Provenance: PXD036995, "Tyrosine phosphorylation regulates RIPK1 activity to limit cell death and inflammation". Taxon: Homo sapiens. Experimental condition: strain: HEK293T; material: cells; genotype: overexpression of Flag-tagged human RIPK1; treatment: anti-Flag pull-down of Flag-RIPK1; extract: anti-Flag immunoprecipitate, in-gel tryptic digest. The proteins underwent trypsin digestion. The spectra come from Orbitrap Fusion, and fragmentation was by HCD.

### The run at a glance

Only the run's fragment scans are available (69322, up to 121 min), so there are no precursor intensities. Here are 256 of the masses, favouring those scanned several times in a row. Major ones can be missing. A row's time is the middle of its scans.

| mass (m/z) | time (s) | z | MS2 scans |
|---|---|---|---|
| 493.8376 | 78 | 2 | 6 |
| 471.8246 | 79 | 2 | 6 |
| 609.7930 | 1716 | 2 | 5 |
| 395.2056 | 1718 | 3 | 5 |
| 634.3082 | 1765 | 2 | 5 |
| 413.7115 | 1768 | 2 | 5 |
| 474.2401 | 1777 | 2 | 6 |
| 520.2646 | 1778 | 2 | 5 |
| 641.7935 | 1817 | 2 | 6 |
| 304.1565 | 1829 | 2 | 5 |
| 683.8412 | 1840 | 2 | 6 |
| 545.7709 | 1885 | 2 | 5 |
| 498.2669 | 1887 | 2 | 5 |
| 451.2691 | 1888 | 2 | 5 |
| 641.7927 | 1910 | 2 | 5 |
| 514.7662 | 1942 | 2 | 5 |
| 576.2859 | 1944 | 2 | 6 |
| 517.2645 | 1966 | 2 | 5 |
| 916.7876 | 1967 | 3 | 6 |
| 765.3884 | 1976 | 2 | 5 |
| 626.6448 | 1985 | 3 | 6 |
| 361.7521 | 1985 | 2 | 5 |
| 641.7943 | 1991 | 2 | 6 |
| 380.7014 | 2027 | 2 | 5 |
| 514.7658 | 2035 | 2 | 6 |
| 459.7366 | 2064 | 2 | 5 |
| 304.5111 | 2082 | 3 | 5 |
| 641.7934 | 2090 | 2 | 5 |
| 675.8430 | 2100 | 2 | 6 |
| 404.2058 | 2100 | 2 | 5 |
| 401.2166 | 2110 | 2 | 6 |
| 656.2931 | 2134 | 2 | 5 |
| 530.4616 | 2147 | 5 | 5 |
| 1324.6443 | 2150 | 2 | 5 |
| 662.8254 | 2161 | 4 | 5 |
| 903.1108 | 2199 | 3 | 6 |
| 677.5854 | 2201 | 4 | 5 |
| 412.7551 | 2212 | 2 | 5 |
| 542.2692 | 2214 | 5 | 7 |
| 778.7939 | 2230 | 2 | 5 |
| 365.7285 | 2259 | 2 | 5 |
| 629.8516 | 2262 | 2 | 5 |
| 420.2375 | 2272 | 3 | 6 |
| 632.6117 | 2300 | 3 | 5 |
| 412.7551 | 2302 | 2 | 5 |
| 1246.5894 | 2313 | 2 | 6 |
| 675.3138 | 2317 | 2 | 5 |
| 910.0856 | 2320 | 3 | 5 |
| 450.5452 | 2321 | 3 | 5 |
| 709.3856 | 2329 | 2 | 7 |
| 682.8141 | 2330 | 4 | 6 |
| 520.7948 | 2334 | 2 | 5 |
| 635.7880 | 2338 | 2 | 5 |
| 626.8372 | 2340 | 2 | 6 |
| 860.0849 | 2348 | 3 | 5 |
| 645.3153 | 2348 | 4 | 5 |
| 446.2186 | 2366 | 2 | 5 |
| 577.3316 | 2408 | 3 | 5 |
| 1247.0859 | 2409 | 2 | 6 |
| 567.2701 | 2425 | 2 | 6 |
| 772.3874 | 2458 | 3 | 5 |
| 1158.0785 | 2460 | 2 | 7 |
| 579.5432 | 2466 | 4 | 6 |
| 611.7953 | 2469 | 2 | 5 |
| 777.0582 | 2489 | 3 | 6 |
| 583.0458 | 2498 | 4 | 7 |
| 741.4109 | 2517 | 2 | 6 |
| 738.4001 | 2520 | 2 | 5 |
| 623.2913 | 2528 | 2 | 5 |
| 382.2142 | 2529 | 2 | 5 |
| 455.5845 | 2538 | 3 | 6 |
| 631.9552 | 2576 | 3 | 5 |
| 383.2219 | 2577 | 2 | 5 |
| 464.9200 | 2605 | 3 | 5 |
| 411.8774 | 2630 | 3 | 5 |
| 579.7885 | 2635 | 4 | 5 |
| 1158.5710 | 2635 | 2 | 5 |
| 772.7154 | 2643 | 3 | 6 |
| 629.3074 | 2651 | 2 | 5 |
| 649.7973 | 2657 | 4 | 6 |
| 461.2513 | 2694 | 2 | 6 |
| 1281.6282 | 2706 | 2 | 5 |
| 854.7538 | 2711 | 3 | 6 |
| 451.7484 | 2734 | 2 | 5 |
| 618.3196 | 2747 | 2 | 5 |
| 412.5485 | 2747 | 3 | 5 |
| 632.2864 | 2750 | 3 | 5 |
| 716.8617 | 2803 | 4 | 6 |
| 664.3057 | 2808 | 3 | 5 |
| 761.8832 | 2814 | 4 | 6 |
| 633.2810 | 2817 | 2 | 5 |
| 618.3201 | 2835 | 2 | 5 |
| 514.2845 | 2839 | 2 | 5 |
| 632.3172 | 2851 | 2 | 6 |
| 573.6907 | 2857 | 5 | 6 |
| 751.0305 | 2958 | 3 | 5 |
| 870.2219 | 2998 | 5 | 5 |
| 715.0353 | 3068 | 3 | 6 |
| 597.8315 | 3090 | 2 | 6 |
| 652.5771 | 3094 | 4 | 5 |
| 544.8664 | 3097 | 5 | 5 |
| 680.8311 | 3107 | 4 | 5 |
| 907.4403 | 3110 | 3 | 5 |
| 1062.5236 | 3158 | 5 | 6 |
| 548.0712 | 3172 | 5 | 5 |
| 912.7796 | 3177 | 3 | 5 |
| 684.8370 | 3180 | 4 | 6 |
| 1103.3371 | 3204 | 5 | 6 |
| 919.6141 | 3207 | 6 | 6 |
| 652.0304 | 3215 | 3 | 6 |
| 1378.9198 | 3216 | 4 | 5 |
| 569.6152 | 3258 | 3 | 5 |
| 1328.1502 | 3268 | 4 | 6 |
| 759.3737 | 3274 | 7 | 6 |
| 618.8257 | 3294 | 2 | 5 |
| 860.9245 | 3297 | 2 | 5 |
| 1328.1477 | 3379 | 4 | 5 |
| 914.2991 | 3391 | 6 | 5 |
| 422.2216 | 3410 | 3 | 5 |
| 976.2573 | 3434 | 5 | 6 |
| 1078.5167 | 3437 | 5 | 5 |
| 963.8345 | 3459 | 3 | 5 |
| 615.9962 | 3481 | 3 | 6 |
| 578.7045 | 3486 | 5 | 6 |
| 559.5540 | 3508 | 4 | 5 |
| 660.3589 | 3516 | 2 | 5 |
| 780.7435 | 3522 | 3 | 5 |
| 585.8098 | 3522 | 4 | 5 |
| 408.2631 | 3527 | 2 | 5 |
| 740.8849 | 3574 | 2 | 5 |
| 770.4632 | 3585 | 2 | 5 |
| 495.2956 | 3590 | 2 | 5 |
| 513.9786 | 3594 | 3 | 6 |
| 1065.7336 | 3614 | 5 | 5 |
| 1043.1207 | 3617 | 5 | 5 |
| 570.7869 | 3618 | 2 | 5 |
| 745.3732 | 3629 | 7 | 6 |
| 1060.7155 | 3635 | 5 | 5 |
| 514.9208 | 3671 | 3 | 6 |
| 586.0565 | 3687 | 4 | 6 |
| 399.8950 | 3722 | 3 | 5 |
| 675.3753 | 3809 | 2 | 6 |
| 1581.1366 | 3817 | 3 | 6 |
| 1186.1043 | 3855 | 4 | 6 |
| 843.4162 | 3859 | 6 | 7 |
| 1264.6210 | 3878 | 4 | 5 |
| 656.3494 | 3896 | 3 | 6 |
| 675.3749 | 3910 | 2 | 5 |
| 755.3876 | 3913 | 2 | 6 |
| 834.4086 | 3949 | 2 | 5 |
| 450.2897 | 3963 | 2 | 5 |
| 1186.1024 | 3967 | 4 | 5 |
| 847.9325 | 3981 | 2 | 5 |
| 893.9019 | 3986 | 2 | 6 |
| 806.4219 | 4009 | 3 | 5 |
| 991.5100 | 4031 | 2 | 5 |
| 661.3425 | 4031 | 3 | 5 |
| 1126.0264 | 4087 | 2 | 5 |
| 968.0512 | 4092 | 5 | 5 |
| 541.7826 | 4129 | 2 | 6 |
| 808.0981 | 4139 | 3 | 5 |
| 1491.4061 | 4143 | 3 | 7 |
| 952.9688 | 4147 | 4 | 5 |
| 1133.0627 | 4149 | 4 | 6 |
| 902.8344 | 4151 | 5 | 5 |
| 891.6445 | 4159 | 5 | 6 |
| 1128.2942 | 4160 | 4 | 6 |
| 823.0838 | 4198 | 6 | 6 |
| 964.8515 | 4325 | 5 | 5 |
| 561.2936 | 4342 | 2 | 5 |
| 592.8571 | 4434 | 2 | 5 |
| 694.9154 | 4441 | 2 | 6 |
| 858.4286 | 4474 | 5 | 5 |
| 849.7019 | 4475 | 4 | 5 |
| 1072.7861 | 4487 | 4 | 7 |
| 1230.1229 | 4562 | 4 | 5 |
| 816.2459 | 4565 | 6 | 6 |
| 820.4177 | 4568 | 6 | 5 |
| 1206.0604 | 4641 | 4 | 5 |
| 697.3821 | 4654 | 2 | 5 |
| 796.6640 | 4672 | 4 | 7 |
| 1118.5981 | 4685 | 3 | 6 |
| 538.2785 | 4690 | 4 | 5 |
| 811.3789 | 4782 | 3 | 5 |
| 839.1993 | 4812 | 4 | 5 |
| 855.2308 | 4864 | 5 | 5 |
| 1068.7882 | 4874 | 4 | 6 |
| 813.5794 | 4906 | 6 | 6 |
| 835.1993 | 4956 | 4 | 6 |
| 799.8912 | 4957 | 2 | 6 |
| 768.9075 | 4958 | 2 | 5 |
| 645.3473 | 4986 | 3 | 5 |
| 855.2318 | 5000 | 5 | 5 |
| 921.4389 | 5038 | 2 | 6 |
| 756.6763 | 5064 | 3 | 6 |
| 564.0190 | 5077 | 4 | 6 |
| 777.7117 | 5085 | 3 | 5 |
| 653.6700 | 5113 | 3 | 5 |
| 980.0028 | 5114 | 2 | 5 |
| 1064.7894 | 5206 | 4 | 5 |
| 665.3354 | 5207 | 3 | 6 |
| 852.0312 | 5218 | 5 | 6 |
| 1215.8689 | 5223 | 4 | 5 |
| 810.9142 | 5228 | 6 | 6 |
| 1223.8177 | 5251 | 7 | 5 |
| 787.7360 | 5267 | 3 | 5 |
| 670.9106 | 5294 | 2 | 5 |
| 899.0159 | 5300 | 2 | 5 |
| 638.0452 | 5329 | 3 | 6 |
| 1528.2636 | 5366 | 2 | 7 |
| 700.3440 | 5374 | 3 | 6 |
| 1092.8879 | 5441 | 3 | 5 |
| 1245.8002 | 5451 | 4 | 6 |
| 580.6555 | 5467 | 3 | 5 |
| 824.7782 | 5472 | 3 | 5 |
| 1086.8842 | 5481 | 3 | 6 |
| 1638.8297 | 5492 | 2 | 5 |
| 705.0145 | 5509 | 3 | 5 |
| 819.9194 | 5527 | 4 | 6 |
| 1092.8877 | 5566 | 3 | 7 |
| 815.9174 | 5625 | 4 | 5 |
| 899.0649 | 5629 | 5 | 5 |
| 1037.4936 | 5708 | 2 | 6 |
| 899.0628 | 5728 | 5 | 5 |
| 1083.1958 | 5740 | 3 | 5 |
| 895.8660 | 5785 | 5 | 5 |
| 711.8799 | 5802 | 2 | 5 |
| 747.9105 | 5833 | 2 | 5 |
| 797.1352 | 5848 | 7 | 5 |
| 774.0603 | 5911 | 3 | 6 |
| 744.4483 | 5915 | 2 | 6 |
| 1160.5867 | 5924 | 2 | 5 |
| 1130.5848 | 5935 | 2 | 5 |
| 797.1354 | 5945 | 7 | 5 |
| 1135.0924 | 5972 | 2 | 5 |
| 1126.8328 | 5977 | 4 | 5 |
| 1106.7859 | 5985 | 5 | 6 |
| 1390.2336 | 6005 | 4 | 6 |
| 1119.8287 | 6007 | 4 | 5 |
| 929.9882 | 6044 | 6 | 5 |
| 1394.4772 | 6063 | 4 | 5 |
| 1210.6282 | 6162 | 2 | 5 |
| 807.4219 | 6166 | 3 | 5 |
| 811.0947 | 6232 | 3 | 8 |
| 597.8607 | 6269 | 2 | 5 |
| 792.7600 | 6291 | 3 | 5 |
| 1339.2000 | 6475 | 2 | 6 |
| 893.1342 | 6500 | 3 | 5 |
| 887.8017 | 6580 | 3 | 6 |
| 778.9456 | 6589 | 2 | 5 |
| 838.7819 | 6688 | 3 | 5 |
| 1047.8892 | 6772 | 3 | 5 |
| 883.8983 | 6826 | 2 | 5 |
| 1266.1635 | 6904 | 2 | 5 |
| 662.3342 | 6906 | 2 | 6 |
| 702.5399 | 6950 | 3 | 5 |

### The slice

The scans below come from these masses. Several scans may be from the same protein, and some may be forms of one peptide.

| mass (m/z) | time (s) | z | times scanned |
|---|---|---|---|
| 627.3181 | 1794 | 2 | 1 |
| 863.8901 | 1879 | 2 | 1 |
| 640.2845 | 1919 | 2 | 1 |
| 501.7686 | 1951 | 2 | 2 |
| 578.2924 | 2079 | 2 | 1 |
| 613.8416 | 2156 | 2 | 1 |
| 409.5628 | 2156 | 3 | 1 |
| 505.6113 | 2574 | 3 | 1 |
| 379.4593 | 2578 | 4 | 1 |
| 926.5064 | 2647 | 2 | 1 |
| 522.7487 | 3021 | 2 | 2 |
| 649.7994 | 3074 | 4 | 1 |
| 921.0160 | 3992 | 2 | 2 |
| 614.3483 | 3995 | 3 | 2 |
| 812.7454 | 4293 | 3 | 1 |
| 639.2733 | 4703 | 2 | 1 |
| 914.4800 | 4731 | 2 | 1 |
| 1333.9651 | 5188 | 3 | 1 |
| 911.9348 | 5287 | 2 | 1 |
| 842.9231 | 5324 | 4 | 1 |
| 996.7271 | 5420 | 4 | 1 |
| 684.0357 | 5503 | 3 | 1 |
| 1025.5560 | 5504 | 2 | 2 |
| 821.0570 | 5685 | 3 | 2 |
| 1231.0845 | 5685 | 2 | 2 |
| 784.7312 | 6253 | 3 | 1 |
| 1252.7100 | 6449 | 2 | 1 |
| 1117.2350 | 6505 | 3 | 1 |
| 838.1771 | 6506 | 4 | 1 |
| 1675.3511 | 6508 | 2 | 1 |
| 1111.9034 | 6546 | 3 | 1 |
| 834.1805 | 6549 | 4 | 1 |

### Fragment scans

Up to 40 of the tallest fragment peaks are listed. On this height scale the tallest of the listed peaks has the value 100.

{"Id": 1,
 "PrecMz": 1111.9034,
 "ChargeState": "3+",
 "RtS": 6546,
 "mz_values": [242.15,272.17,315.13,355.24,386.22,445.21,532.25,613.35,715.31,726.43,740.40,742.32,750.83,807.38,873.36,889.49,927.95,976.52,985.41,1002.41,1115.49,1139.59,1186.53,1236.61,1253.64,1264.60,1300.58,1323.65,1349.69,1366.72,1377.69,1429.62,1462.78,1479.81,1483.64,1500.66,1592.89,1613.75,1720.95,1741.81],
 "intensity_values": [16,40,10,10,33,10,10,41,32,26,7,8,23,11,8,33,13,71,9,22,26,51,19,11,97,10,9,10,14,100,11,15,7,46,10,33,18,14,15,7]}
Fragment assignments: 242.15 -> int(IQ) | 272.17 -> y2 | 315.13 -> int(ANE) | 355.24 -> int(IQL) | 386.22 -> y3 | 445.21 -> b4 | 532.25 -> b5 | 613.35 -> y5 | 726.43 -> y6 | 740.40 -> y12++ | 873.36 -> b8 | 889.49 -> y7 | 976.52 -> y8 | 1002.41 -> b9 | 1115.49 -> b10 | 1139.59 -> y9 | 1186.53 -> b11 | 1236.61 -> y10-NH3 | 1253.64 -> y10 | 1300.58 -> b12 | 1349.69 -> y11-NH3 | 1366.72 -> y11 | 1429.62 -> b13 | 1462.78 -> y12-NH3 | 1479.81 -> y12 | 1483.64 -> b14-NH3 | 1500.66 -> b14 | 1592.89 -> y13 | 1613.75 -> b15 | 1720.95 -> y14 | 1741.81 -> b16
Top candidate: IAMESPDEEIANEAIQLIINYSYINLNPR
Conf.: very high
From: Ubiquitin carboxyl-terminal hydrolase 24 (USP24, Q9UPU5)

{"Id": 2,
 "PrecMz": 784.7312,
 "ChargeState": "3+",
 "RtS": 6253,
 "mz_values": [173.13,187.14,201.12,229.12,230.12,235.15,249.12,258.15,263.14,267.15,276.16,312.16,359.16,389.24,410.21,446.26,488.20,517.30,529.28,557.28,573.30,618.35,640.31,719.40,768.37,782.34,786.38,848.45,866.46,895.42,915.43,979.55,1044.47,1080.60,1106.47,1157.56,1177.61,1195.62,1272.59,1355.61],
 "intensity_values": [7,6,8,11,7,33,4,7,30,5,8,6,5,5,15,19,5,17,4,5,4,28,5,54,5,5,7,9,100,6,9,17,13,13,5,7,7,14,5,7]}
Fragment assignments: 201.12 -> int(LD-CO) | 229.12 -> int(LD) | 230.12 -> int(TQ) | 235.15 -> a2 | 249.12 -> int(FT) | 258.15 -> y2-H2O | 263.14 -> b2 | 276.16 -> y2 | 359.16 -> int(TQE) | 389.24 -> y3 | 410.21 -> b3 | 446.26 -> y4 | 488.20 -> int(TQEE) | 517.30 -> y5 | 529.28 -> a4 | 557.28 -> b4 | 618.35 -> y6 | 640.31 -> b5-H2O | 719.40 -> y7 | 768.37 -> b6-H2O | 786.38 -> b6 | 848.45 -> y8-H2O | 866.46 -> y8 | 915.43 -> b7 | 979.55 -> y9 | 1044.47 -> b8 | 1080.60 -> y10 | 1157.56 -> b9 | 1177.61 -> y11-H2O | 1195.62 -> y11 | 1272.59 -> b10 | 1355.61 -> b11-H2O
Top candidate: VYFFTQEELDTLFTTAGLEK
Conf.: very high
From: tRNA N(3)-cytidine methyltransferase METTL2B (METTL2B, Q6P1Q9) (or a close relative)

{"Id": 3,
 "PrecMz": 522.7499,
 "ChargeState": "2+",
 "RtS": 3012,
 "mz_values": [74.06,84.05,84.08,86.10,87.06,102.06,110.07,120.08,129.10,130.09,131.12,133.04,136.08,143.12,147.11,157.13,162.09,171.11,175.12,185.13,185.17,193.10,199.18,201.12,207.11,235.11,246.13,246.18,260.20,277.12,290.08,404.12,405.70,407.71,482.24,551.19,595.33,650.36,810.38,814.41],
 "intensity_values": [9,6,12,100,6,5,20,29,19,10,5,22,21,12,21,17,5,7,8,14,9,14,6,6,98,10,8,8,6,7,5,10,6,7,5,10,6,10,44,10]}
Fragment assignments: 84.05 -> imm(E-H2O) | 84.08 -> imm(K-NH3) | 86.10 -> imm(L/I) | 87.06 -> imm(N) | 102.06 -> imm(E) | 120.08 -> imm(F) | 129.10 -> y1-H2O | 130.09 -> y1-NH3 | 133.04 -> imm(C(cam)) | 147.11 -> y1 | 207.11 -> a2 | 235.11 -> b2 | 260.20 -> y2 | 290.08 -> int(C(cam)E) | 404.12 -> int(C(cam)EN) | 405.70 -> y6++ | 551.19 -> int(FC(cam)EN) | 650.36 -> y5 | 810.38 -> y6
Top candidate: SFC(cam)ENFLK
Conf.: very high
From: Ubiquitin carboxyl-terminal hydrolase 24 (USP24, Q9UPU5)

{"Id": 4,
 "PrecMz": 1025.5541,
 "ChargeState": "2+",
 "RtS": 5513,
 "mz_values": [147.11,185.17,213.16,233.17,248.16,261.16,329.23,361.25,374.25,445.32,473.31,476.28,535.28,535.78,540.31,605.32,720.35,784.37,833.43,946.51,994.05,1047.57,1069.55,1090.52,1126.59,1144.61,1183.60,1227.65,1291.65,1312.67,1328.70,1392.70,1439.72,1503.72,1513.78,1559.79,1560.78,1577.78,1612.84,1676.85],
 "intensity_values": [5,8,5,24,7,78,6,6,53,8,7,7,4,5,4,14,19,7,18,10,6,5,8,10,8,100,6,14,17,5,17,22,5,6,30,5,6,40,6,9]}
Fragment assignments: 147.11 -> y1 | 185.17 -> int(LV-CO) | 213.16 -> int(LV) | 233.17 -> a2 | 248.16 -> y2 | 261.16 -> b2 | 361.25 -> y3 | 374.25 -> b3 | 445.32 -> a4 | 473.31 -> b4 | 476.28 -> y4 | 605.32 -> y5 | 720.35 -> y6 | 833.43 -> y7 | 946.51 -> y8 | 1126.59 -> y10-H2O | 1144.61 -> y10 | 1227.65 -> y11-CH4SO | 1291.65 -> y11 | 1328.70 -> y12-CH4SO | 1392.70 -> y12 | 1513.78 -> y14-CH4SO | 1577.78 -> y14 | 1612.84 -> y15-CH4SO | 1676.85 -> y15
Top candidate: FLLVGQTM(ox)PTLLDEDLTK
Conf.: very high
From: Ubiquitin carboxyl-terminal hydrolase 24 (USP24, Q9UPU5)

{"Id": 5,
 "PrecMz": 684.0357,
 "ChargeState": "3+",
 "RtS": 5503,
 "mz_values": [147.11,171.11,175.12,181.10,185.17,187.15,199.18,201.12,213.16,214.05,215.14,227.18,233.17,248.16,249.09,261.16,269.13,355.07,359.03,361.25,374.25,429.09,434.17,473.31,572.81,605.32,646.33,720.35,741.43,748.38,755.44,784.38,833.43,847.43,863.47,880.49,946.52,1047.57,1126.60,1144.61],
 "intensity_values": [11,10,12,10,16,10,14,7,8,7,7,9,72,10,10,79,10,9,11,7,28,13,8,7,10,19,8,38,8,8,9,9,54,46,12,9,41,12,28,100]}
Same neutral mass as scan 4, in a different charge state and at about the same time. Recurring here: that scan's y1, y2, y3, y5, y6, y7, y8 and y10.
Fragment assignments: 147.11 -> y1 | 185.17 -> int(LV-CO) | 187.15 -> int(TL-CO) | 199.18 -> int(LL-CO) | 213.16 -> int(LV) | 215.14 -> int(TL) | 227.18 -> int(LL) | 233.17 -> a2 | 248.16 -> y2 | 249.09 -> int(TM(ox)) | 261.16 -> b2 | 361.25 -> y3 | 374.25 -> b3 | 434.17 -> int(GQTM(ox)) | 473.31 -> b4 | 572.81 -> y10++ | 605.32 -> y5 | 646.33 -> y11++ | 720.35 -> y6 | 741.43 -> b7-H2O | 833.43 -> y7 | 946.52 -> y8 | 1047.57 -> y9 | 1126.60 -> y10-H2O | 1144.61 -> y10
Top candidate: FLLVGQTM(ox)PTLLDEDLTK
Conf.: very high
From: Ubiquitin carboxyl-terminal hydrolase 24 (USP24, Q9UPU5)

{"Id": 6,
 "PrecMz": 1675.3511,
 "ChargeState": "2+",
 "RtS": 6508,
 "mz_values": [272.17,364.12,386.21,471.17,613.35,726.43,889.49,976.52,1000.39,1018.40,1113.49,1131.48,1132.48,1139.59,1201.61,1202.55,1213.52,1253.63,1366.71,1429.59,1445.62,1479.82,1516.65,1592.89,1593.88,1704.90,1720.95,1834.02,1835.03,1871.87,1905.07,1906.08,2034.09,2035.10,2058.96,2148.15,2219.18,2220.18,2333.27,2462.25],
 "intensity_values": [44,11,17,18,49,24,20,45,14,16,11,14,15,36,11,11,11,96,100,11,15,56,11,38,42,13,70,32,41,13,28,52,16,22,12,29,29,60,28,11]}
Relative to scan 1, the neutral mass is about 16.00 Da heavier. Recurring here: scan 1's y7, y8, y9, y10, y11, y12, y13 and y14. Moved by the same mass: that scan's b9 to 1018.40, b10 to 1131.48, b13 to 1445.62, b14 to 1516.65.
Fragment assignments: 272.17 -> y2 | 386.21 -> y3 | 471.17 -> int(PDEE) | 613.35 -> y5 | 726.43 -> y6 | 889.49 -> y7 | 976.52 -> y8 | 1000.39 -> b9-H2O | 1018.40 -> b9 | 1113.49 -> b10-H2O | 1131.48 -> b10 | 1132.48 -> b10 13C | 1139.59 -> y9 | 1253.63 -> y10 | 1366.71 -> y11 | 1445.62 -> b13 | 1479.82 -> y12 | 1516.65 -> b14 | 1592.89 -> y13 | 1593.88 -> y13 13C | 1720.95 -> y14 | 1834.02 -> y15 | 1835.03 -> y15 13C | 1905.07 -> y16 | 1906.08 -> y16 13C | 2034.09 -> y17 | 2035.10 -> y17 13C | 2148.15 -> y18 | 2219.18 -> y19 | 2220.18 -> y19 13C
Top candidate: IAM(ox)ESPDEEIANEAIQLIINYSYINLNPR
Conf.: very high
From: Ubiquitin carboxyl-terminal hydrolase 24 (USP24, Q9UPU5)

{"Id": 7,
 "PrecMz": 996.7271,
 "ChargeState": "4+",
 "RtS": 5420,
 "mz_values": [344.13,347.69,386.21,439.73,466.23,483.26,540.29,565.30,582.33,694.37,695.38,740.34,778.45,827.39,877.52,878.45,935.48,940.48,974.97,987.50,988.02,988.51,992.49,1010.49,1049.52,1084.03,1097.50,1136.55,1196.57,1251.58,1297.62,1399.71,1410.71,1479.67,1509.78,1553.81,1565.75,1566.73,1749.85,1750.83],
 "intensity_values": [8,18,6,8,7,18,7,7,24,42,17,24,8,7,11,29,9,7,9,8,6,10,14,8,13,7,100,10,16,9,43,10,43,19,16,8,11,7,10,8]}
Fragment assignments: 344.13 -> int(PMD) | 347.69 -> y8++ | 439.73 -> y10++ | 540.29 -> y6 | 694.37 -> y8 | 740.34 -> y17++ | 827.39 -> b8 | 878.45 -> y10 | 935.48 -> y11 | 940.48 -> b9 | 992.49 -> y12 | 1049.52 -> y13 | 1136.55 -> y14 | 1251.58 -> y15 | 1479.67 -> y17 | 1553.81 -> b14
Top candidate: NDINEAVALLTNERPGLDYGGYEPMDSGGGPSPGPGGGPR
Conf.: high
From: Ubiquitin carboxyl-terminal hydrolase 24 (USP24, Q9UPU5)

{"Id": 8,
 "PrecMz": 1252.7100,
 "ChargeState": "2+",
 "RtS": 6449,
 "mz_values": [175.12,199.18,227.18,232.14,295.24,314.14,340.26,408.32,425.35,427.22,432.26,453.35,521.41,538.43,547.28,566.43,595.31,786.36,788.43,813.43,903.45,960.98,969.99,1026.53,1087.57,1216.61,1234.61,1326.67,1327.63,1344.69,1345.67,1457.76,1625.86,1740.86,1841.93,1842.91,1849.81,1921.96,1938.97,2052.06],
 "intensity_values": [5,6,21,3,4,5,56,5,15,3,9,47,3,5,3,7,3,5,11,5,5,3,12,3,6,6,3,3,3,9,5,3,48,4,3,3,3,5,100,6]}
Fragment assignments: 175.12 -> y1 | 199.18 -> a2 | 227.18 -> b2 | 232.14 -> y2 | 314.14 -> int(PTD) | 340.26 -> b3 | 425.35 -> a4 | 432.26 -> y4 | 453.35 -> b4 | 538.43 -> a5 | 547.28 -> y5 | 566.43 -> b5 | 595.31 -> int(PTDPAI) | 788.43 -> y7 | 813.43 -> y15++ | 903.45 -> y8 | 960.98 -> y18-H2O++ | 969.99 -> y18++ | 1026.53 -> y19++ | 1087.57 -> y10 | 1216.61 -> y11 | 1326.67 -> y12-H2O | 1327.63 -> y12-NH3 | 1344.69 -> y12 | 1457.76 -> y13 | 1625.86 -> y15 | 1740.86 -> y16 | 1841.93 -> y17 | 1921.96 -> y18-NH3 | 1938.97 -> y18 | 2052.06 -> y19
Top candidate: LLLLIPTDPAIQEALDQLDSLGR
Conf.: very high
From: Ubiquitin carboxyl-terminal hydrolase 24 (USP24, Q9UPU5)

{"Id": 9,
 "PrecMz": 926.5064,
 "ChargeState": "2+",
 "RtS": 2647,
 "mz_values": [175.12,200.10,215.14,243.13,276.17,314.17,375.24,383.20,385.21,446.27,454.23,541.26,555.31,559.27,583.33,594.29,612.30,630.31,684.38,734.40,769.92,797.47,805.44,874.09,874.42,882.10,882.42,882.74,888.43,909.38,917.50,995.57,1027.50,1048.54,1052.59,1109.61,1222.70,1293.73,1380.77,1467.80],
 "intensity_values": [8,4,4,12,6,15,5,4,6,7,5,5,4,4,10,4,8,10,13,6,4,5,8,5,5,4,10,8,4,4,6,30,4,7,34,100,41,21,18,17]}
Fragment assignments: 175.12 -> y1 | 215.14 -> a2 | 243.13 -> b2 | 276.17 -> y2 | 314.17 -> b3 | 375.24 -> y3 | 385.21 -> b4 | 446.27 -> y4 | 454.23 -> b5-H2O | 541.26 -> b6-H2O | 555.31 -> y11++ | 559.27 -> b6 | 583.33 -> y5 | 612.30 -> b7-H2O | 630.31 -> b7 | 684.38 -> y6 | 734.40 -> y15++ | 769.92 -> y16++ | 797.47 -> y7 | 805.44 -> y17++ | 917.50 -> p-H2O++ | 995.57 -> y9 | 1052.59 -> y10 | 1109.61 -> y11 | 1222.70 -> y12 | 1293.73 -> y13 | 1380.77 -> y14 | 1467.80 -> y15
Top candidate: LEAASSALGGPTLTHAVTR
Conf.: very high
From: Ubiquitin carboxyl-terminal hydrolase 24 (USP24, Q9UPU5)

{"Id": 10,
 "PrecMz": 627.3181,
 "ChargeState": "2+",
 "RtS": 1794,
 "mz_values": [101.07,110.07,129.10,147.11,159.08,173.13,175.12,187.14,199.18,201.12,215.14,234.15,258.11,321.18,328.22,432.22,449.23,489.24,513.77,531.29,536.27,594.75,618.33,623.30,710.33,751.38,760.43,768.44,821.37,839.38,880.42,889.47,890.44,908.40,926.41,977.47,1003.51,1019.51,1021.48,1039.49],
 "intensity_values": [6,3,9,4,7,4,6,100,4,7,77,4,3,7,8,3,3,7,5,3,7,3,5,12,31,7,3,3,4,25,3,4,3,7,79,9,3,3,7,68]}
Fragment assignments: 101.07 -> imm(Q) | 129.10 -> y1-H2O | 147.11 -> y1 | 173.13 -> int(LS-CO) | 187.14 -> a2 | 201.12 -> int(LS) | 215.14 -> b2 | 234.15 -> y2 | 321.18 -> y3 | 328.22 -> b3 | 449.23 -> y4 | 536.27 -> y5 | 623.30 -> y6 | 710.33 -> y7 | 821.37 -> y8-H2O | 839.38 -> y8 | 908.40 -> y9-H2O | 926.41 -> y9 | 1021.48 -> y10-H2O | 1039.49 -> y10
Top candidate: TLLSESSSQSSK
Conf.: very high
From: Ubiquitin carboxyl-terminal hydrolase 24 (USP24, Q9UPU5)

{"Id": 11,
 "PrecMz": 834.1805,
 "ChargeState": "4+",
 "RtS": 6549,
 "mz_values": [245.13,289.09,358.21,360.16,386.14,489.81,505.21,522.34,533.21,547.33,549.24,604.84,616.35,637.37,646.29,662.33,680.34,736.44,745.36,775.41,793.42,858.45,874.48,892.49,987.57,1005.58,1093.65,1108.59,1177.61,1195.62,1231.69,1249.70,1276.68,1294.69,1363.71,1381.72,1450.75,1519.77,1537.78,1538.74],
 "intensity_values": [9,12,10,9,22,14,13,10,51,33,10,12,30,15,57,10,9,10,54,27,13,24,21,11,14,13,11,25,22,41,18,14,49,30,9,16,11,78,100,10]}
Fragment assignments: none made
Top candidate: IAMESPDEEIANEAIQLIINYSYINLNPR
Conf.: low
From: Ubiquitin carboxyl-terminal hydrolase 24 (USP24, Q9UPU5), if the peptide is right

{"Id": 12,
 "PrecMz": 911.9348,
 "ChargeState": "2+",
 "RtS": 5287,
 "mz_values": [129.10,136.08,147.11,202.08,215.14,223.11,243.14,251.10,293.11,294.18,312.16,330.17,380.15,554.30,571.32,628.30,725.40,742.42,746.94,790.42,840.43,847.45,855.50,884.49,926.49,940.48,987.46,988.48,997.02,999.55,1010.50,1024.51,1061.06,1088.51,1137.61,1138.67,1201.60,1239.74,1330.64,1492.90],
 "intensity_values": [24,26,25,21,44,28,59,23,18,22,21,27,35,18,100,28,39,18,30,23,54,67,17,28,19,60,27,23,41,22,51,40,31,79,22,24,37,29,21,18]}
Fragment assignments: 129.10 -> y1-H2O | 136.08 -> imm(Y) | 147.11 -> y1 | 215.14 -> a2 | 243.14 -> b2 | 294.18 -> y2 | 312.16 -> b3-H2O | 330.17 -> b3 | 380.15 -> int(ESY) | 725.40 -> y6 | 840.43 -> y7 | 987.46 -> y8 | 1024.51 -> y9-CH4SO | 1088.51 -> y9 | 1201.60 -> y10 | 1330.64 -> y11
Top candidate: LESYEITM(ox)N(deam)GFNLFK
Conf.: very high
From: Ubiquitin carboxyl-terminal hydrolase 24 (USP24, Q9UPU5)

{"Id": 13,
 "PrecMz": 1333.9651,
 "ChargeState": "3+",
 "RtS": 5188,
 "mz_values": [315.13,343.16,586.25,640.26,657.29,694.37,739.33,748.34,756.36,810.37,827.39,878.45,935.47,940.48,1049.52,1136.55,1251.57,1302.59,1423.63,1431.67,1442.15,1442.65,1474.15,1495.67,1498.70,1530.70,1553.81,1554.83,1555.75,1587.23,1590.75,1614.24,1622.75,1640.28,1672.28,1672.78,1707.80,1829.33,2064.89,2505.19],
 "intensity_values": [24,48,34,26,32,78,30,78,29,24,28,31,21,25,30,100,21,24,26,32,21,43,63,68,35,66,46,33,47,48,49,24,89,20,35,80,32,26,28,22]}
Relative to scan 7, the neutral mass is about 15.99 Da heavier. Recurring here: scan 7's b9, b14, y8, y10, y11, y13, y14 and y15. Moved by the same mass, divided by the ion's charge: scan 7's y17 to 1495.67, y17++ to 748.34.
Fragment assignments: 315.13 -> int(NEA) | 343.16 -> b3 | 586.25 -> b5 | 640.26 -> b6-NH3 | 657.29 -> b6 | 694.37 -> y8 | 739.33 -> b7-NH3 | 748.34 -> y17++ | 756.36 -> b7 | 810.37 -> b8-NH3 | 827.39 -> b8 | 878.45 -> y10 | 935.47 -> y11 | 940.48 -> b9 | 1049.52 -> y13 | 1136.55 -> y14 | 1251.57 -> y15 | 1423.63 -> y29++ | 1431.67 -> y17-CH4SO | 1442.15 -> y30-CH4SO++ | 1442.65 -> y30-CH4SO++ 13C | 1474.15 -> y30++ | 1495.67 -> y17 | 1498.70 -> y31-CH4SO++ | 1530.70 -> y31++ | 1553.81 -> b14 | 1587.23 -> y32++ | 1590.75 -> y33-CH4SO++ | 1614.24 -> y33-NH3++ | 1622.75 -> y33++ | 1640.28 -> y34-CH4SO++ | 1672.28 -> y34++ | 1672.78 -> y34++ 13C | 1707.80 -> y35++ | 1829.33 -> y37++ | 2064.89 -> y22 | 2505.19 -> b23
Top candidate: NDINEAVALLTNERPGLDYGGYEPM(ox)DSGGGPSPGPGGGPR
Conf.: high
From: Ubiquitin carboxyl-terminal hydrolase 24 (USP24, Q9UPU5)

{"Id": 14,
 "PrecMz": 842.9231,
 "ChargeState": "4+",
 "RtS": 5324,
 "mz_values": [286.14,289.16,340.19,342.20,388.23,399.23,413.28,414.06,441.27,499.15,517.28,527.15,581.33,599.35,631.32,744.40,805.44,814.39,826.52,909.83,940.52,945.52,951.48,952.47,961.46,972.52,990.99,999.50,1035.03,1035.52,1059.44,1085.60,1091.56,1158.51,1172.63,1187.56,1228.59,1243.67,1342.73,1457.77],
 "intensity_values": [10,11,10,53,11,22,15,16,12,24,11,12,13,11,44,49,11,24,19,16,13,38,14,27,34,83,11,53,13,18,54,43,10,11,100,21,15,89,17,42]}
Fragment assignments: 814.39 -> b6 | 961.46 -> b7 | 990.99 -> y16-NH3++ | 999.50 -> y16++ | 1035.03 -> y17++ | 1091.56 -> y18++ | 1187.56 -> b9
Top candidate: HWLFTEFPELAPSQNQNHLKDWFLENK
Conf.: low
From: tRNA N(3)-cytidine methyltransferase METTL2B (METTL2B, Q6P1Q9) (or a close relative), if the peptide is right

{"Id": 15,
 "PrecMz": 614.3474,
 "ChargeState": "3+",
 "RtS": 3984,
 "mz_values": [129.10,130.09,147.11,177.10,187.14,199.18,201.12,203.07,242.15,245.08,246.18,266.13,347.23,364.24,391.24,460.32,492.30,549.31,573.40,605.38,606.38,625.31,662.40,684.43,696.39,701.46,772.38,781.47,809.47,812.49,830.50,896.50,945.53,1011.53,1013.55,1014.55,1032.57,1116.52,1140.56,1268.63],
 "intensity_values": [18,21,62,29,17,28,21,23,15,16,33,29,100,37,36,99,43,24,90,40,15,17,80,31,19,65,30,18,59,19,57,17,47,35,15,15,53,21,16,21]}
Fragment assignments: 129.10 -> y1-H2O | 130.09 -> y1-NH3 | 147.11 -> y1 | 199.18 -> a2 | 201.12 -> int(TV) | 203.07 -> int(SD) | 242.15 -> int(QL) | 245.08 -> int(DE) | 246.18 -> y2 | 266.13 -> int(HQ) | 347.23 -> y3 | 364.24 -> b3 | 460.32 -> y4 | 492.30 -> b4 | 573.40 -> y5 | 605.38 -> b5 | 662.40 -> b6 | 684.43 -> y6-NH3 | 701.46 -> y6 | 809.47 -> b7 | 812.49 -> y7-H2O | 830.50 -> y7 | 896.50 -> b8 | 945.53 -> y8 | 1011.53 -> b9 | 1014.55 -> y9-H2O | 1032.57 -> y9 | 1268.63 -> b11
Top candidate: LLHQLGFSDEQILTVK
Conf.: very high
From: Ubiquitin carboxyl-terminal hydrolase 24 (USP24, Q9UPU5)

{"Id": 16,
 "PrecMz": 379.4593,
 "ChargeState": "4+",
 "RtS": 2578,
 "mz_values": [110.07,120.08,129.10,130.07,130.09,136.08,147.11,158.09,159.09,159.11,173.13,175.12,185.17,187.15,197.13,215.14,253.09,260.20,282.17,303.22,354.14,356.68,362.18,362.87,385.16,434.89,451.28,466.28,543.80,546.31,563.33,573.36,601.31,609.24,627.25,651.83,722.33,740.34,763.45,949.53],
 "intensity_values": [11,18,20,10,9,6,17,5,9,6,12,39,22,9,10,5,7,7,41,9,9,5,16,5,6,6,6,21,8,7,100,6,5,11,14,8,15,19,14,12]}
Fragment assignments: 110.07 -> imm(H) | 136.08 -> imm(Y) | 158.09 -> y1-NH3 | 159.09 -> imm(W) | 175.12 -> y1 | 185.17 -> a2 | 187.15 -> int(LT-CO) | 197.13 -> int(LT-H2O) | 215.14 -> int(LT) | 253.09 -> int(DH) | 282.17 -> y4++ | 303.22 -> y2 | 354.14 -> int(TDH) | 362.87 -> y8+++ | 434.89 -> y10+++ | 466.28 -> y3 | 543.80 -> y8++ | 546.31 -> y4-NH3 | 563.33 -> y4 | 601.31 -> y9++ | 651.83 -> y10++ | 763.45 -> y6 | 949.53 -> y7
Top candidate: VLTDHWSIPYKR
Conf.: very high
From: Ubiquitin carboxyl-terminal hydrolase 24 (USP24, Q9UPU5)

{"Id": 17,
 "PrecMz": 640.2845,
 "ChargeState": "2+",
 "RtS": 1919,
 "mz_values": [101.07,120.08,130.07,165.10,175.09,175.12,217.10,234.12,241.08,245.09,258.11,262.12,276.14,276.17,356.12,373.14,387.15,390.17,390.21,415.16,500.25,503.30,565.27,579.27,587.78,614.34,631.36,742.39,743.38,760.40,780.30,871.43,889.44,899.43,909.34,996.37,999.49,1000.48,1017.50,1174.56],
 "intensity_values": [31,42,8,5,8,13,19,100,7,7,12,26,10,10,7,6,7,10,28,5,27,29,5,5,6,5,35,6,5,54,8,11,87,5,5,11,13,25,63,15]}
Fragment assignments: 175.12 -> y1 | 780.30 -> y6 | 909.34 -> y7 | 996.37 -> y8
Top candidate: LGLSESDENC(cam)R
Conf.: high
From: Ubiquitin carboxyl-terminal hydrolase 24 (USP24, Q9UPU5)
Another precursor seems to contribute: NFQEEQINTR/2 at m/z 639.81, with 262.12 -> b2 | 276.17 -> y2 | 390.21 -> y3 | 503.30 -> y4 | 631.36 -> y5 | 760.40 -> y6 | 889.44 -> y7 | 1017.50 -> y8

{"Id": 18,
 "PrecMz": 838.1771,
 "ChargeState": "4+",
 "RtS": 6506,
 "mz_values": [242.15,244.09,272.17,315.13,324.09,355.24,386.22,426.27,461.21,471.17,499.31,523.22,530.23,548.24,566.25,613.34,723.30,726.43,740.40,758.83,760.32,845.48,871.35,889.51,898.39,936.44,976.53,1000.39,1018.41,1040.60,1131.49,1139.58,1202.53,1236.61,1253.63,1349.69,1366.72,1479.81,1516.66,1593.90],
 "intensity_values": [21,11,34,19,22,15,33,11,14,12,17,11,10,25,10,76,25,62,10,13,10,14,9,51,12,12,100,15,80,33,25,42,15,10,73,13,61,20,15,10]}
Same neutral mass as scan 6, in a different charge state and at about the same time. Recurring here: that scan's y3, y5, y6, y8, y9, y10, y11 and y12.
Fragment assignments: 242.15 -> int(IQ) | 244.09 -> int(NE) | 272.17 -> y2 | 315.13 -> int(ANE) | 355.24 -> int(IQL) | 386.22 -> y3 | 426.27 -> int(AIQL) | 461.21 -> b4 | 530.23 -> b5-H2O | 548.24 -> b5 | 613.34 -> y5 | 726.43 -> y6 | 740.40 -> y12++ | 760.32 -> b7 | 871.35 -> b8-H2O | 976.53 -> y8 | 1000.39 -> b9-H2O | 1018.41 -> b9 | 1131.49 -> b10 | 1139.58 -> y9 | 1202.53 -> b11 | 1236.61 -> y10-NH3 | 1253.63 -> y10 | 1349.69 -> y11-NH3 | 1366.72 -> y11 | 1479.81 -> y12 | 1516.66 -> b14
Top candidate: IAM(ox)ESPDEEIANEAIQLIINYSYINLNPR
Conf.: very high
From: Ubiquitin carboxyl-terminal hydrolase 24 (USP24, Q9UPU5)

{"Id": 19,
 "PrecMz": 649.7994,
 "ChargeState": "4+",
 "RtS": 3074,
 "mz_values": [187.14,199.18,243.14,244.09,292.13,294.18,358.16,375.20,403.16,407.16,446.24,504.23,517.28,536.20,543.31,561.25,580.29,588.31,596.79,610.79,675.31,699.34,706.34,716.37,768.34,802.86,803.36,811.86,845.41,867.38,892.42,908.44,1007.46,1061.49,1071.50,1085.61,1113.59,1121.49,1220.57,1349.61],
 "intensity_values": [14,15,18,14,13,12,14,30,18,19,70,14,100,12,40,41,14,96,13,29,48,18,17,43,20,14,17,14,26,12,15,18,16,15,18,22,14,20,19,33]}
Fragment assignments: 375.20 -> y3 | 403.16 -> int(EWS) | 446.24 -> y4 | 504.23 -> b8++ | 517.28 -> y5 | 561.25 -> b9++ | 588.31 -> y6 | 610.79 -> b10++ | 675.31 -> b11++ | 699.34 -> y7-NH3 | 706.34 -> b6 | 716.37 -> y7 | 768.34 -> b12++ | 802.86 -> b13-H2O++ | 803.36 -> b13-NH3++ | 811.86 -> b13++ | 845.41 -> y8 | 867.38 -> b14-H2O++ | 892.42 -> b7 | 1007.46 -> b8 | 1061.49 -> y10 | 1121.49 -> b9 | 1220.57 -> b10 | 1349.61 -> b11
Top candidate: VFHHNAWDNVEWSEEQAAAAER
Conf.: very high
From: tRNA N(3)-cytidine methyltransferase METTL2B (METTL2B, Q6P1Q9) (or a close relative)

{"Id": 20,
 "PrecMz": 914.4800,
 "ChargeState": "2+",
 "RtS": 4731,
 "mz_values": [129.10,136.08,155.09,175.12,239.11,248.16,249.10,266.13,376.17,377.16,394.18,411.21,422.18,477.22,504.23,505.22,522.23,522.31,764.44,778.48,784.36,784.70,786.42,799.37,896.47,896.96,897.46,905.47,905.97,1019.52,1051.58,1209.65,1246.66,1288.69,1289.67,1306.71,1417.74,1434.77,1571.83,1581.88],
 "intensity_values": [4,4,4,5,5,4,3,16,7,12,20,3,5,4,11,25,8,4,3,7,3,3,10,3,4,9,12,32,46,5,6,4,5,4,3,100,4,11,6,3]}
Fragment assignments: 175.12 -> y1 | 239.11 -> b2-H2O | 266.13 -> int(QH) | 376.17 -> b3-H2O | 377.16 -> b3-NH3 | 394.18 -> b3 | 504.23 -> b4-H2O | 505.22 -> b4-NH3 | 522.31 -> y4 | 764.44 -> y6 | 786.42 -> y14++ | 905.47 -> p-H2O++ | 905.97 -> p-NH3++ | 1051.58 -> y9 | 1209.65 -> y11 | 1288.69 -> y12-H2O | 1289.67 -> y12-NH3 | 1306.71 -> y12 | 1417.74 -> y13-NH3 | 1434.77 -> y13 | 1571.83 -> y14
Top candidate: QQHQPSASSILESLFR
Conf.: very high
From: Ubiquitin carboxyl-terminal hydrolase 24 (USP24, Q9UPU5)

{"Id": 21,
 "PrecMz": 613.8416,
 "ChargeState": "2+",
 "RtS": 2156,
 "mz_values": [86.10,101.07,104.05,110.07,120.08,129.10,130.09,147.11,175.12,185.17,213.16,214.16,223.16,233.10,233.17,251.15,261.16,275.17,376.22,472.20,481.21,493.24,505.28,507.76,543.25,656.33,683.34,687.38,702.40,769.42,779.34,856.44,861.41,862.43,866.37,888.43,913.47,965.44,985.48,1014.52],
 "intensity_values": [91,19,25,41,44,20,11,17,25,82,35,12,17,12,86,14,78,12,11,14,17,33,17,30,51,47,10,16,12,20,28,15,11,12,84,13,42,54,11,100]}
Fragment assignments: 86.10 -> imm(L/I) | 110.07 -> imm(H) | 175.12 -> y1 | 185.17 -> a2 | 213.16 -> b2 | 472.20 -> y3 | 507.76 -> y9++ | 543.25 -> y4 | 656.33 -> y5 | 769.42 -> y6 | 856.44 -> y7 | 913.47 -> y8 | 1014.52 -> y9
Top candidate: LVTGSLIAC(cam)HR
Conf.: very high
From: Ubiquitin carboxyl-terminal hydrolase 24 (USP24, Q9UPU5)

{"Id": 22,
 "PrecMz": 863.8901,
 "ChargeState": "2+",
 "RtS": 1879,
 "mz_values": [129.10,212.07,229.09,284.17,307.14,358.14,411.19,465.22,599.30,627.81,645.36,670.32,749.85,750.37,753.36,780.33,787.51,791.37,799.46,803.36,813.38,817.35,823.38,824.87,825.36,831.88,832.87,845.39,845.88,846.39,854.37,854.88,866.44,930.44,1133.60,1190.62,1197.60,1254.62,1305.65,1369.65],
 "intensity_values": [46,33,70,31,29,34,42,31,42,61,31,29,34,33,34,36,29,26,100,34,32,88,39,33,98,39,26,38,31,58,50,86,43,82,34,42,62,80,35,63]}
Fragment assignments: 129.10 -> y1-H2O | 212.07 -> b2-NH3 | 229.09 -> b2 | 284.17 -> y2 | 358.14 -> b3 | 599.30 -> y10++ | 627.81 -> y11++ | 670.32 -> y5 | 749.85 -> y13++ | 780.33 -> b8-NH3 | 817.35 -> y6 | 854.88 -> p-H2O++ | 866.44 -> y7-CH4SO | 930.44 -> y7 | 1133.60 -> y10-CH4SO | 1190.62 -> y11-CH4SO | 1197.60 -> y10 | 1254.62 -> y11 | 1305.65 -> y12-CH4SO | 1369.65 -> y12
Top candidate: NNEDGPGLIM(ox)EEQHK
Conf.: very high
From: tRNA N(3)-cytidine methyltransferase METTL2B (METTL2B, Q6P1Q9) (or a close relative)

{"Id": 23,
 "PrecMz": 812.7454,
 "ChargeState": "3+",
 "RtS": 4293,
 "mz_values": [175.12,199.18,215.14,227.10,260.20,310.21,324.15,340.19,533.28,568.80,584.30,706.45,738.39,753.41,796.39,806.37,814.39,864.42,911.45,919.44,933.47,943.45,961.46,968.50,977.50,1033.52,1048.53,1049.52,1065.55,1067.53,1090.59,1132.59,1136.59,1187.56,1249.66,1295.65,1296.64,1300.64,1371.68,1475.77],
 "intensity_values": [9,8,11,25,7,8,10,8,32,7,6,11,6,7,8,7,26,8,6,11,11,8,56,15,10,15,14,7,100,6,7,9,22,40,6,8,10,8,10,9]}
Fragment assignments: 227.10 -> int(PE) | 260.20 -> y2 | 324.15 -> b2 | 340.19 -> int(PEL) | 533.28 -> y9++ | 568.80 -> y10++ | 584.30 -> b4 | 738.39 -> y13++ | 753.41 -> y6 | 796.39 -> b6-H2O | 814.39 -> b6 | 933.47 -> a7 | 943.45 -> b7-H2O | 961.46 -> b7 | 968.50 -> y8 | 1048.53 -> y9-NH3 | 1065.55 -> y9 | 1136.59 -> y10 | 1187.56 -> b9 | 1249.66 -> y11 | 1300.64 -> b10 | 1371.68 -> b11 | 1475.77 -> y13
Top candidate: HWLFTEFPELAPSQNQNHLK
Conf.: very high
From: tRNA N(3)-cytidine methyltransferase METTL2B (METTL2B, Q6P1Q9) (or a close relative)

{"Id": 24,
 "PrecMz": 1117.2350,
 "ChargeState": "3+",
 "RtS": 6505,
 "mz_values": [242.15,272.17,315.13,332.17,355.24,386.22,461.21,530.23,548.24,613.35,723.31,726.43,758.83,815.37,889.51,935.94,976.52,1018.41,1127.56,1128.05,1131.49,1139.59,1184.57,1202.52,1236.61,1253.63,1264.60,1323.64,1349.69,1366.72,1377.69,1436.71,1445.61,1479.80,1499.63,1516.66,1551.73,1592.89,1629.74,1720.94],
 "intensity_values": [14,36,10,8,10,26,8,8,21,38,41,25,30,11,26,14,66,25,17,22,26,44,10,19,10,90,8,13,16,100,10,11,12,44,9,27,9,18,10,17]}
Same neutral mass as scan 18, at another charge and at about the same time. Recurring here: scan 18's y3, y5, y6, y8, y9, y10, y11 and y12.
Fragment assignments: 242.15 -> int(IQ) | 272.17 -> y2 | 315.13 -> int(ANE) | 332.17 -> b3 | 355.24 -> int(IQL) | 386.22 -> y3 | 461.21 -> b4 | 530.23 -> b5-H2O | 548.24 -> b5 | 613.35 -> y5 | 726.43 -> y6 | 976.52 -> y8 | 1018.41 -> b9 | 1131.49 -> b10 | 1139.59 -> y9 | 1202.52 -> b11 | 1236.61 -> y10-NH3 | 1253.63 -> y10 | 1349.69 -> y11-NH3 | 1366.72 -> y11 | 1445.61 -> b13 | 1479.80 -> y12 | 1499.63 -> b14-NH3 | 1516.66 -> b14 | 1592.89 -> y13 | 1629.74 -> b15 | 1720.94 -> y14
Top candidate: IAM(ox)ESPDEEIANEAIQLIINYSYINLNPR
Conf.: very high
From: Ubiquitin carboxyl-terminal hydrolase 24 (USP24, Q9UPU5)

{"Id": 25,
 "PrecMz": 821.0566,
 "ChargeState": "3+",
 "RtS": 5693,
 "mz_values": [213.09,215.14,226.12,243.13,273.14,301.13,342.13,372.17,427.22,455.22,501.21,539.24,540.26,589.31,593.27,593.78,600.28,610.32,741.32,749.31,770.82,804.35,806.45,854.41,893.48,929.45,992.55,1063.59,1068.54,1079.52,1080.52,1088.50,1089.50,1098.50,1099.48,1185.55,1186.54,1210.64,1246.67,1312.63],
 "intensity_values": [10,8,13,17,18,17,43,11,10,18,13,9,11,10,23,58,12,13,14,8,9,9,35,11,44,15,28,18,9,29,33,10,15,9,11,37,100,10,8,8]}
Fragment assignments: 273.14 -> a2 | 301.13 -> b2 | 372.17 -> b3 | 501.21 -> b4 | 600.28 -> b5 | 610.32 -> y5 | 806.45 -> y7 | 893.48 -> y8 | 992.55 -> y9 | 1063.59 -> y10 | 1210.64 -> y11
Top candidate: NWAEVFGEGNM(ox)FAVSPVSTFQK
Conf.: high
From: Ubiquitin carboxyl-terminal hydrolase 24 (USP24, Q9UPU5)

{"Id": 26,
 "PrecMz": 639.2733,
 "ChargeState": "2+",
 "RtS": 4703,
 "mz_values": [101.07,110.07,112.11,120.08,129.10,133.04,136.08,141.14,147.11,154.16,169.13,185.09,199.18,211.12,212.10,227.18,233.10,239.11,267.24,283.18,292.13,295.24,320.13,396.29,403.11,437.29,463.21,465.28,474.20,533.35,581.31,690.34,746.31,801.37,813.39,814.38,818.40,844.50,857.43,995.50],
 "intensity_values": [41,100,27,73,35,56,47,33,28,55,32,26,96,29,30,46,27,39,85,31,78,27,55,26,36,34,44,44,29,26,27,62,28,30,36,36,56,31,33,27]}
Fragment assignments: 120.08 -> imm(F) | 129.10 -> y1-H2O | 133.04 -> imm(C(cam)) | 147.11 -> y1 | 233.10 -> a2 | 403.11 -> b3-H2O | 581.31 -> y4 | 857.43 -> y6
Top candidate: EMC(cam)FEWFTK
Conf.: high
From: Ubiquitin carboxyl-terminal hydrolase 24 (USP24, Q9UPU5)

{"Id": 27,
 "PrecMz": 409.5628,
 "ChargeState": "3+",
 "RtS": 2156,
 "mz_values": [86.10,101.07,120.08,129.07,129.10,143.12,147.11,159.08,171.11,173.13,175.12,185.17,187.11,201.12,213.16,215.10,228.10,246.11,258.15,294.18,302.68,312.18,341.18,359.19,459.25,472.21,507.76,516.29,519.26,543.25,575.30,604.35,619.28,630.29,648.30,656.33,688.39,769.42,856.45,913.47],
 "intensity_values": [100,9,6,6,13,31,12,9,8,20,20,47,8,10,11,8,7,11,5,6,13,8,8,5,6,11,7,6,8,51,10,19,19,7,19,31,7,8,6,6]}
Same neutral mass as scan 21, at another charge and at about the same time. The peaks in common include that scan's y1, y3, y4, y5, y6, y7, y8 and y9++.
Fragment assignments: 86.10 -> imm(L/I) | 159.08 -> int(TG) | 173.13 -> int(VT-CO) | 175.12 -> y1 | 185.17 -> a2 | 201.12 -> int(VT) | 213.16 -> b2 | 228.10 -> y3-NH3++ | 246.11 -> int(TGS) | 258.15 -> int(VTG) | 312.18 -> y2 | 359.19 -> int(TGSL) | 472.21 -> y3 | 507.76 -> y9++ | 543.25 -> y4 | 656.33 -> y5 | 769.42 -> y6 | 856.45 -> y7 | 913.47 -> y8
Top candidate: LVTGSLIAC(cam)HR
Conf.: very high
From: Ubiquitin carboxyl-terminal hydrolase 24 (USP24, Q9UPU5)

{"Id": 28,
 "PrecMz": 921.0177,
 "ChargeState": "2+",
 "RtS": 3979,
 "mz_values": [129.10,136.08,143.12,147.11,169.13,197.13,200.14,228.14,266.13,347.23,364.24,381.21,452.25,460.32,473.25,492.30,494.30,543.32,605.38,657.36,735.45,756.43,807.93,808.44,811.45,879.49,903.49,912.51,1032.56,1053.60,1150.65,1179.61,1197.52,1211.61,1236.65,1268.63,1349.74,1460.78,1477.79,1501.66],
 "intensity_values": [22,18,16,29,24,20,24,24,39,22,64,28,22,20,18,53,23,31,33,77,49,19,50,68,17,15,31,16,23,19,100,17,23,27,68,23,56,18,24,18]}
Same neutral mass as scan 15, at another charge and at about the same time. Recurring here: scan 15's b3, b4, b5, b11, y1, y3, y4 and y9.
Fragment assignments: 129.10 -> y1-H2O | 147.11 -> y1 | 266.13 -> int(HQ) | 347.23 -> y3 | 364.24 -> b3 | 460.32 -> y4 | 492.30 -> b4 | 605.38 -> b5 | 807.93 -> y14++ | 808.44 -> y14++ 13C | 912.51 -> p-NH3++ | 1032.56 -> y9 | 1236.65 -> y11 | 1268.63 -> b11 | 1349.74 -> y12 | 1460.78 -> y13-NH3 | 1477.79 -> y13
Top candidate: LLHQLGFSDEQILTVK
Conf.: very high
From: Ubiquitin carboxyl-terminal hydrolase 24 (USP24, Q9UPU5)

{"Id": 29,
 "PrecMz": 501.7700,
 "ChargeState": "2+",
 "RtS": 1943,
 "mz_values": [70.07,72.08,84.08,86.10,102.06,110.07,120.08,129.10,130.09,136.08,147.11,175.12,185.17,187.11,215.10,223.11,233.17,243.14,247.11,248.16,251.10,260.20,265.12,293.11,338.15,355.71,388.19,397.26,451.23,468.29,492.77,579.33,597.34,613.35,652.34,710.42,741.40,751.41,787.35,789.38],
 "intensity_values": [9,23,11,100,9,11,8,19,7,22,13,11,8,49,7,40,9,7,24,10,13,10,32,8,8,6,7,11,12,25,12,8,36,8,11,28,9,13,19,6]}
Fragment assignments: 84.08 -> imm(K-NH3) | 86.10 -> imm(L/I) | 102.06 -> a1 | 110.07 -> imm(H) | 129.10 -> y1-H2O | 130.09 -> y1-NH3 | 136.08 -> imm(Y) | 147.11 -> y1 | 243.14 -> int(LE) | 260.20 -> y2 | 265.12 -> a2 | 293.11 -> b2 | 338.15 -> int(EAH) | 355.71 -> y6++ | 388.19 -> b3-H2O | 397.26 -> y3 | 451.23 -> int(LEAH) | 468.29 -> y4 | 492.77 -> p-H2O++ | 579.33 -> y5-H2O | 597.34 -> y5 | 710.42 -> y6
Top candidate: EYLEAHLK
Conf.: very high
From: Ubiquitin carboxyl-terminal hydrolase 24 (USP24, Q9UPU5)

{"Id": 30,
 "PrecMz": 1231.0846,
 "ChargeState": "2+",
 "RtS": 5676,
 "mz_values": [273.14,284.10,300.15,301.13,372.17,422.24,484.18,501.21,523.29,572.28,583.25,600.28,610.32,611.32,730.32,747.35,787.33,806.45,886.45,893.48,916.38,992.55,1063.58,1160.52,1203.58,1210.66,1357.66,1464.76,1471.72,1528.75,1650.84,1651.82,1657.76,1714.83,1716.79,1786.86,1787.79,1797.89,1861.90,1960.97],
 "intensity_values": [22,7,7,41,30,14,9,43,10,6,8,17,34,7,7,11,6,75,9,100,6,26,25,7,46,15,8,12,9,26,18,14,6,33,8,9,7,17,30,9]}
The same neutral mass as scan 25, at another charge and at about the same time. Recurring here: scan 25's b4, b5, y5, y7, y8, y9, y10 and y11.
Fragment assignments: 273.14 -> a2 | 284.10 -> b2-NH3 | 301.13 -> b2 | 372.17 -> b3 | 422.24 -> y3 | 484.18 -> b4-NH3 | 501.21 -> b4 | 523.29 -> y4 | 583.25 -> b5-NH3 | 600.28 -> b5 | 610.32 -> y5 | 730.32 -> b6-NH3 | 747.35 -> b6 | 806.45 -> y7 | 893.48 -> y8 | 916.38 -> b8-NH3 | 992.55 -> y9 | 1063.58 -> y10 | 1210.66 -> y11 | 1464.76 -> y14-CH4SO | 1471.72 -> y13 | 1528.75 -> y14 | 1714.83 -> y16 | 1797.89 -> y17-CH4SO | 1861.90 -> y17 | 1960.97 -> y18
Top candidate: NWAEVFGEGNM(ox)FAVSPVSTFQK
Conf.: very high
From: Ubiquitin carboxyl-terminal hydrolase 24 (USP24, Q9UPU5)

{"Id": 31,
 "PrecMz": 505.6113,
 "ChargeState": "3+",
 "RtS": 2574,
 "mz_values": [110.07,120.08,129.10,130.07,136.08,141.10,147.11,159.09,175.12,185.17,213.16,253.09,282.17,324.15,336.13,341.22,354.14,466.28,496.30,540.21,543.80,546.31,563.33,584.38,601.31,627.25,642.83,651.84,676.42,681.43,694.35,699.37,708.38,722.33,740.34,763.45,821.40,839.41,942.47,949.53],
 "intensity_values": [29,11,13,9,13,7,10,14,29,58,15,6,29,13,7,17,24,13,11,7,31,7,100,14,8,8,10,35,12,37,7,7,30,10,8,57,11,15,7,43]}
The same neutral mass as scan 16, at another charge and at about the same time. The peaks in common include scan 16's y3, y4, y4++, y6, y7, y8++, y9++ and y10++.
Fragment assignments: 110.07 -> imm(H) | 136.08 -> imm(Y) | 159.09 -> imm(W) | 175.12 -> y1 | 185.17 -> a2 | 213.16 -> b2 | 253.09 -> int(DH) | 282.17 -> y4++ | 324.15 -> int(HW) | 336.13 -> int(TDH-H2O) | 354.14 -> int(TDH) | 466.28 -> y3 | 543.80 -> y8++ | 546.31 -> y4-NH3 | 563.33 -> y4 | 601.31 -> y9++ | 642.83 -> y10-H2O++ | 651.84 -> y10++ | 676.42 -> y5 | 699.37 -> y11-H2O++ | 708.38 -> y11++ | 763.45 -> y6 | 821.40 -> b7-H2O | 839.41 -> b7 | 949.53 -> y7
Top candidate: VLTDHWSIPYKR
Conf.: very high
From: Ubiquitin carboxyl-terminal hydrolase 24 (USP24, Q9UPU5)

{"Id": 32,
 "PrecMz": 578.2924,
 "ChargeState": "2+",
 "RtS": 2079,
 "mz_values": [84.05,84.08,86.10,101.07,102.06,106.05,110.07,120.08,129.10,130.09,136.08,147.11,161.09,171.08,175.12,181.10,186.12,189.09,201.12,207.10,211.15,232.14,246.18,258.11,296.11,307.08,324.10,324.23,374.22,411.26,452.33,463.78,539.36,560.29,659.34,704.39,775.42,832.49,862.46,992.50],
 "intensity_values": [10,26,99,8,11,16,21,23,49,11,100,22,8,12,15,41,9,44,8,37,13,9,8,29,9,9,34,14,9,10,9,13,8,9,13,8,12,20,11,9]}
Fragment assignments: 84.08 -> imm(K-NH3) | 86.10 -> imm(L/I) | 106.05 -> y1 | 136.08 -> imm(Y) | 189.09 -> y2-H2O | 201.12 -> int(LS) | 207.10 -> y2 | 211.15 -> int(PL) | 296.11 -> a2 | 324.10 -> b2 | 324.23 -> int(PLL) | 411.26 -> int(PLLS) | 452.33 -> int(KPLL) | 704.39 -> y7 | 775.42 -> b6 | 832.49 -> y8 | 862.46 -> b7 | 992.50 -> y9
Top candidate: YC(cam)KPLLSSTS
Conf.: very high
From: tRNA N(3)-cytidine methyltransferase METTL2B (METTL2B, Q6P1Q9) (or a close relative)

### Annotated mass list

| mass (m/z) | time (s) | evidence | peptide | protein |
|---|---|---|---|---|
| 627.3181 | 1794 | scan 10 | TLLSESSSQSSK | USP24 |
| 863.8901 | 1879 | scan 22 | NNEDGPGLIM(ox)EEQHK | METTL2B (or a close relative) |
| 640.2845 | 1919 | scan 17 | LGLSESDENC(cam)R | USP24 |
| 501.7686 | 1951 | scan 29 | EYLEAHLK | USP24 |
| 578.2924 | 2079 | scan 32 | YC(cam)KPLLSSTS | METTL2B (or a close relative) |
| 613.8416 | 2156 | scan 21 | LVTGSLIAC(cam)HR | USP24 |
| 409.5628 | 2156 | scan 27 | LVTGSLIAC(cam)HR | USP24 |
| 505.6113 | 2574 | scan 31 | VLTDHWSIPYKR | USP24 |
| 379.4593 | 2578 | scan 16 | VLTDHWSIPYKR | USP24 |
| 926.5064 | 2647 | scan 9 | LEAASSALGGPTLTHAVTR | USP24 |
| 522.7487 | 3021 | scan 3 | SFC(cam)ENFLK | USP24 |
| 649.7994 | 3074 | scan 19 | VFHHNAWDNVEWSEEQAAAAER | METTL2B (or a close relative) |
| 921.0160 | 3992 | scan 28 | LLHQLGFSDEQILTVK | USP24 |
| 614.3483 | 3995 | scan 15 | LLHQLGFSDEQILTVK | USP24 |
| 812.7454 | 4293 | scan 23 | HWLFTEFPELAPSQNQNHLK | METTL2B (or a close relative) |
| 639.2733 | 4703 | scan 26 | EMC(cam)FEWFTK | USP24 |
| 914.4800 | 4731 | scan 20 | QQHQPSASSILESLFR | USP24 |
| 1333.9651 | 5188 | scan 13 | NDINEAVALLTNERPGLDYGGYEPM(ox)DSGGGPSPGPGGGPR | USP24 |
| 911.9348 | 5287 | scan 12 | LESYEITM(ox)N(deam)GFNLFK | USP24 |
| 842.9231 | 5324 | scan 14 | HWLFTEFPELAPSQNQNHLKDWFLENK (uncertain) | METTL2B (or a close relative), if the peptide is right |
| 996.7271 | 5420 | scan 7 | NDINEAVALLTNERPGLDYGGYEPMDSGGGPSPGPGGGPR | USP24 |
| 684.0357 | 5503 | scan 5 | FLLVGQTM(ox)PTLLDEDLTK | USP24 |
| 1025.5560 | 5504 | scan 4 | FLLVGQTM(ox)PTLLDEDLTK | USP24 |
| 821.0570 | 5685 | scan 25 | NWAEVFGEGNM(ox)FAVSPVSTFQK | USP24 |
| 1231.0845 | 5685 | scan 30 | NWAEVFGEGNM(ox)FAVSPVSTFQK | USP24 |
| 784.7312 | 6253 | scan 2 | VYFFTQEELDTLFTTAGLEK | METTL2B (or a close relative) |
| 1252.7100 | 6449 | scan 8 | LLLLIPTDPAIQEALDQLDSLGR | USP24 |
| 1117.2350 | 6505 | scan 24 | IAM(ox)ESPDEEIANEAIQLIINYSYINLNPR | USP24 |
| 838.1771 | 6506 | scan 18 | IAM(ox)ESPDEEIANEAIQLIINYSYINLNPR | USP24 |
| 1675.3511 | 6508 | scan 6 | IAM(ox)ESPDEEIANEAIQLIINYSYINLNPR | USP24 |
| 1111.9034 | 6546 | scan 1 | IAMESPDEEIANEAIQLIINYSYINLNPR | USP24 |
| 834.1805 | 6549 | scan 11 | IAMESPDEEIANEAIQLIINYSYINLNPR (only a guess) | USP24, if the peptide is right |

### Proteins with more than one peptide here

- Scans 1, 3, 4, 5, 6, 7, 8, 9, 10, 12, 13, 15, 16, 17, 18, 20, 21, 24, 25, 26, 27, 28, 29, 30 and 31: 16 peptides of Ubiquitin carboxyl-terminal hydrolase 24 (USP24, Q9UPU5). These scans cover residues 32-71, 135-146, 163-173, 254-275, 671-681, 706-713, 750-758, 779-793, 829-857, 877-895, 1018-1033, 1104-1126, 1129-1140, 1148-1163, 1200-1207 and 1245-1262 of its 2620 residues. Scan 11 may belong here too.
- Scans 2, 19, 22, 23 and 32: 5 peptides of tRNA N(3)-cytidine methyltransferase METTL2B (METTL2B, Q6P1Q9). These scans cover residues 31-52, 94-113, 128-142, 322-341 and 369-378 of its 378 residues. Each could also come from a close relative. Scan 14 may belong here too.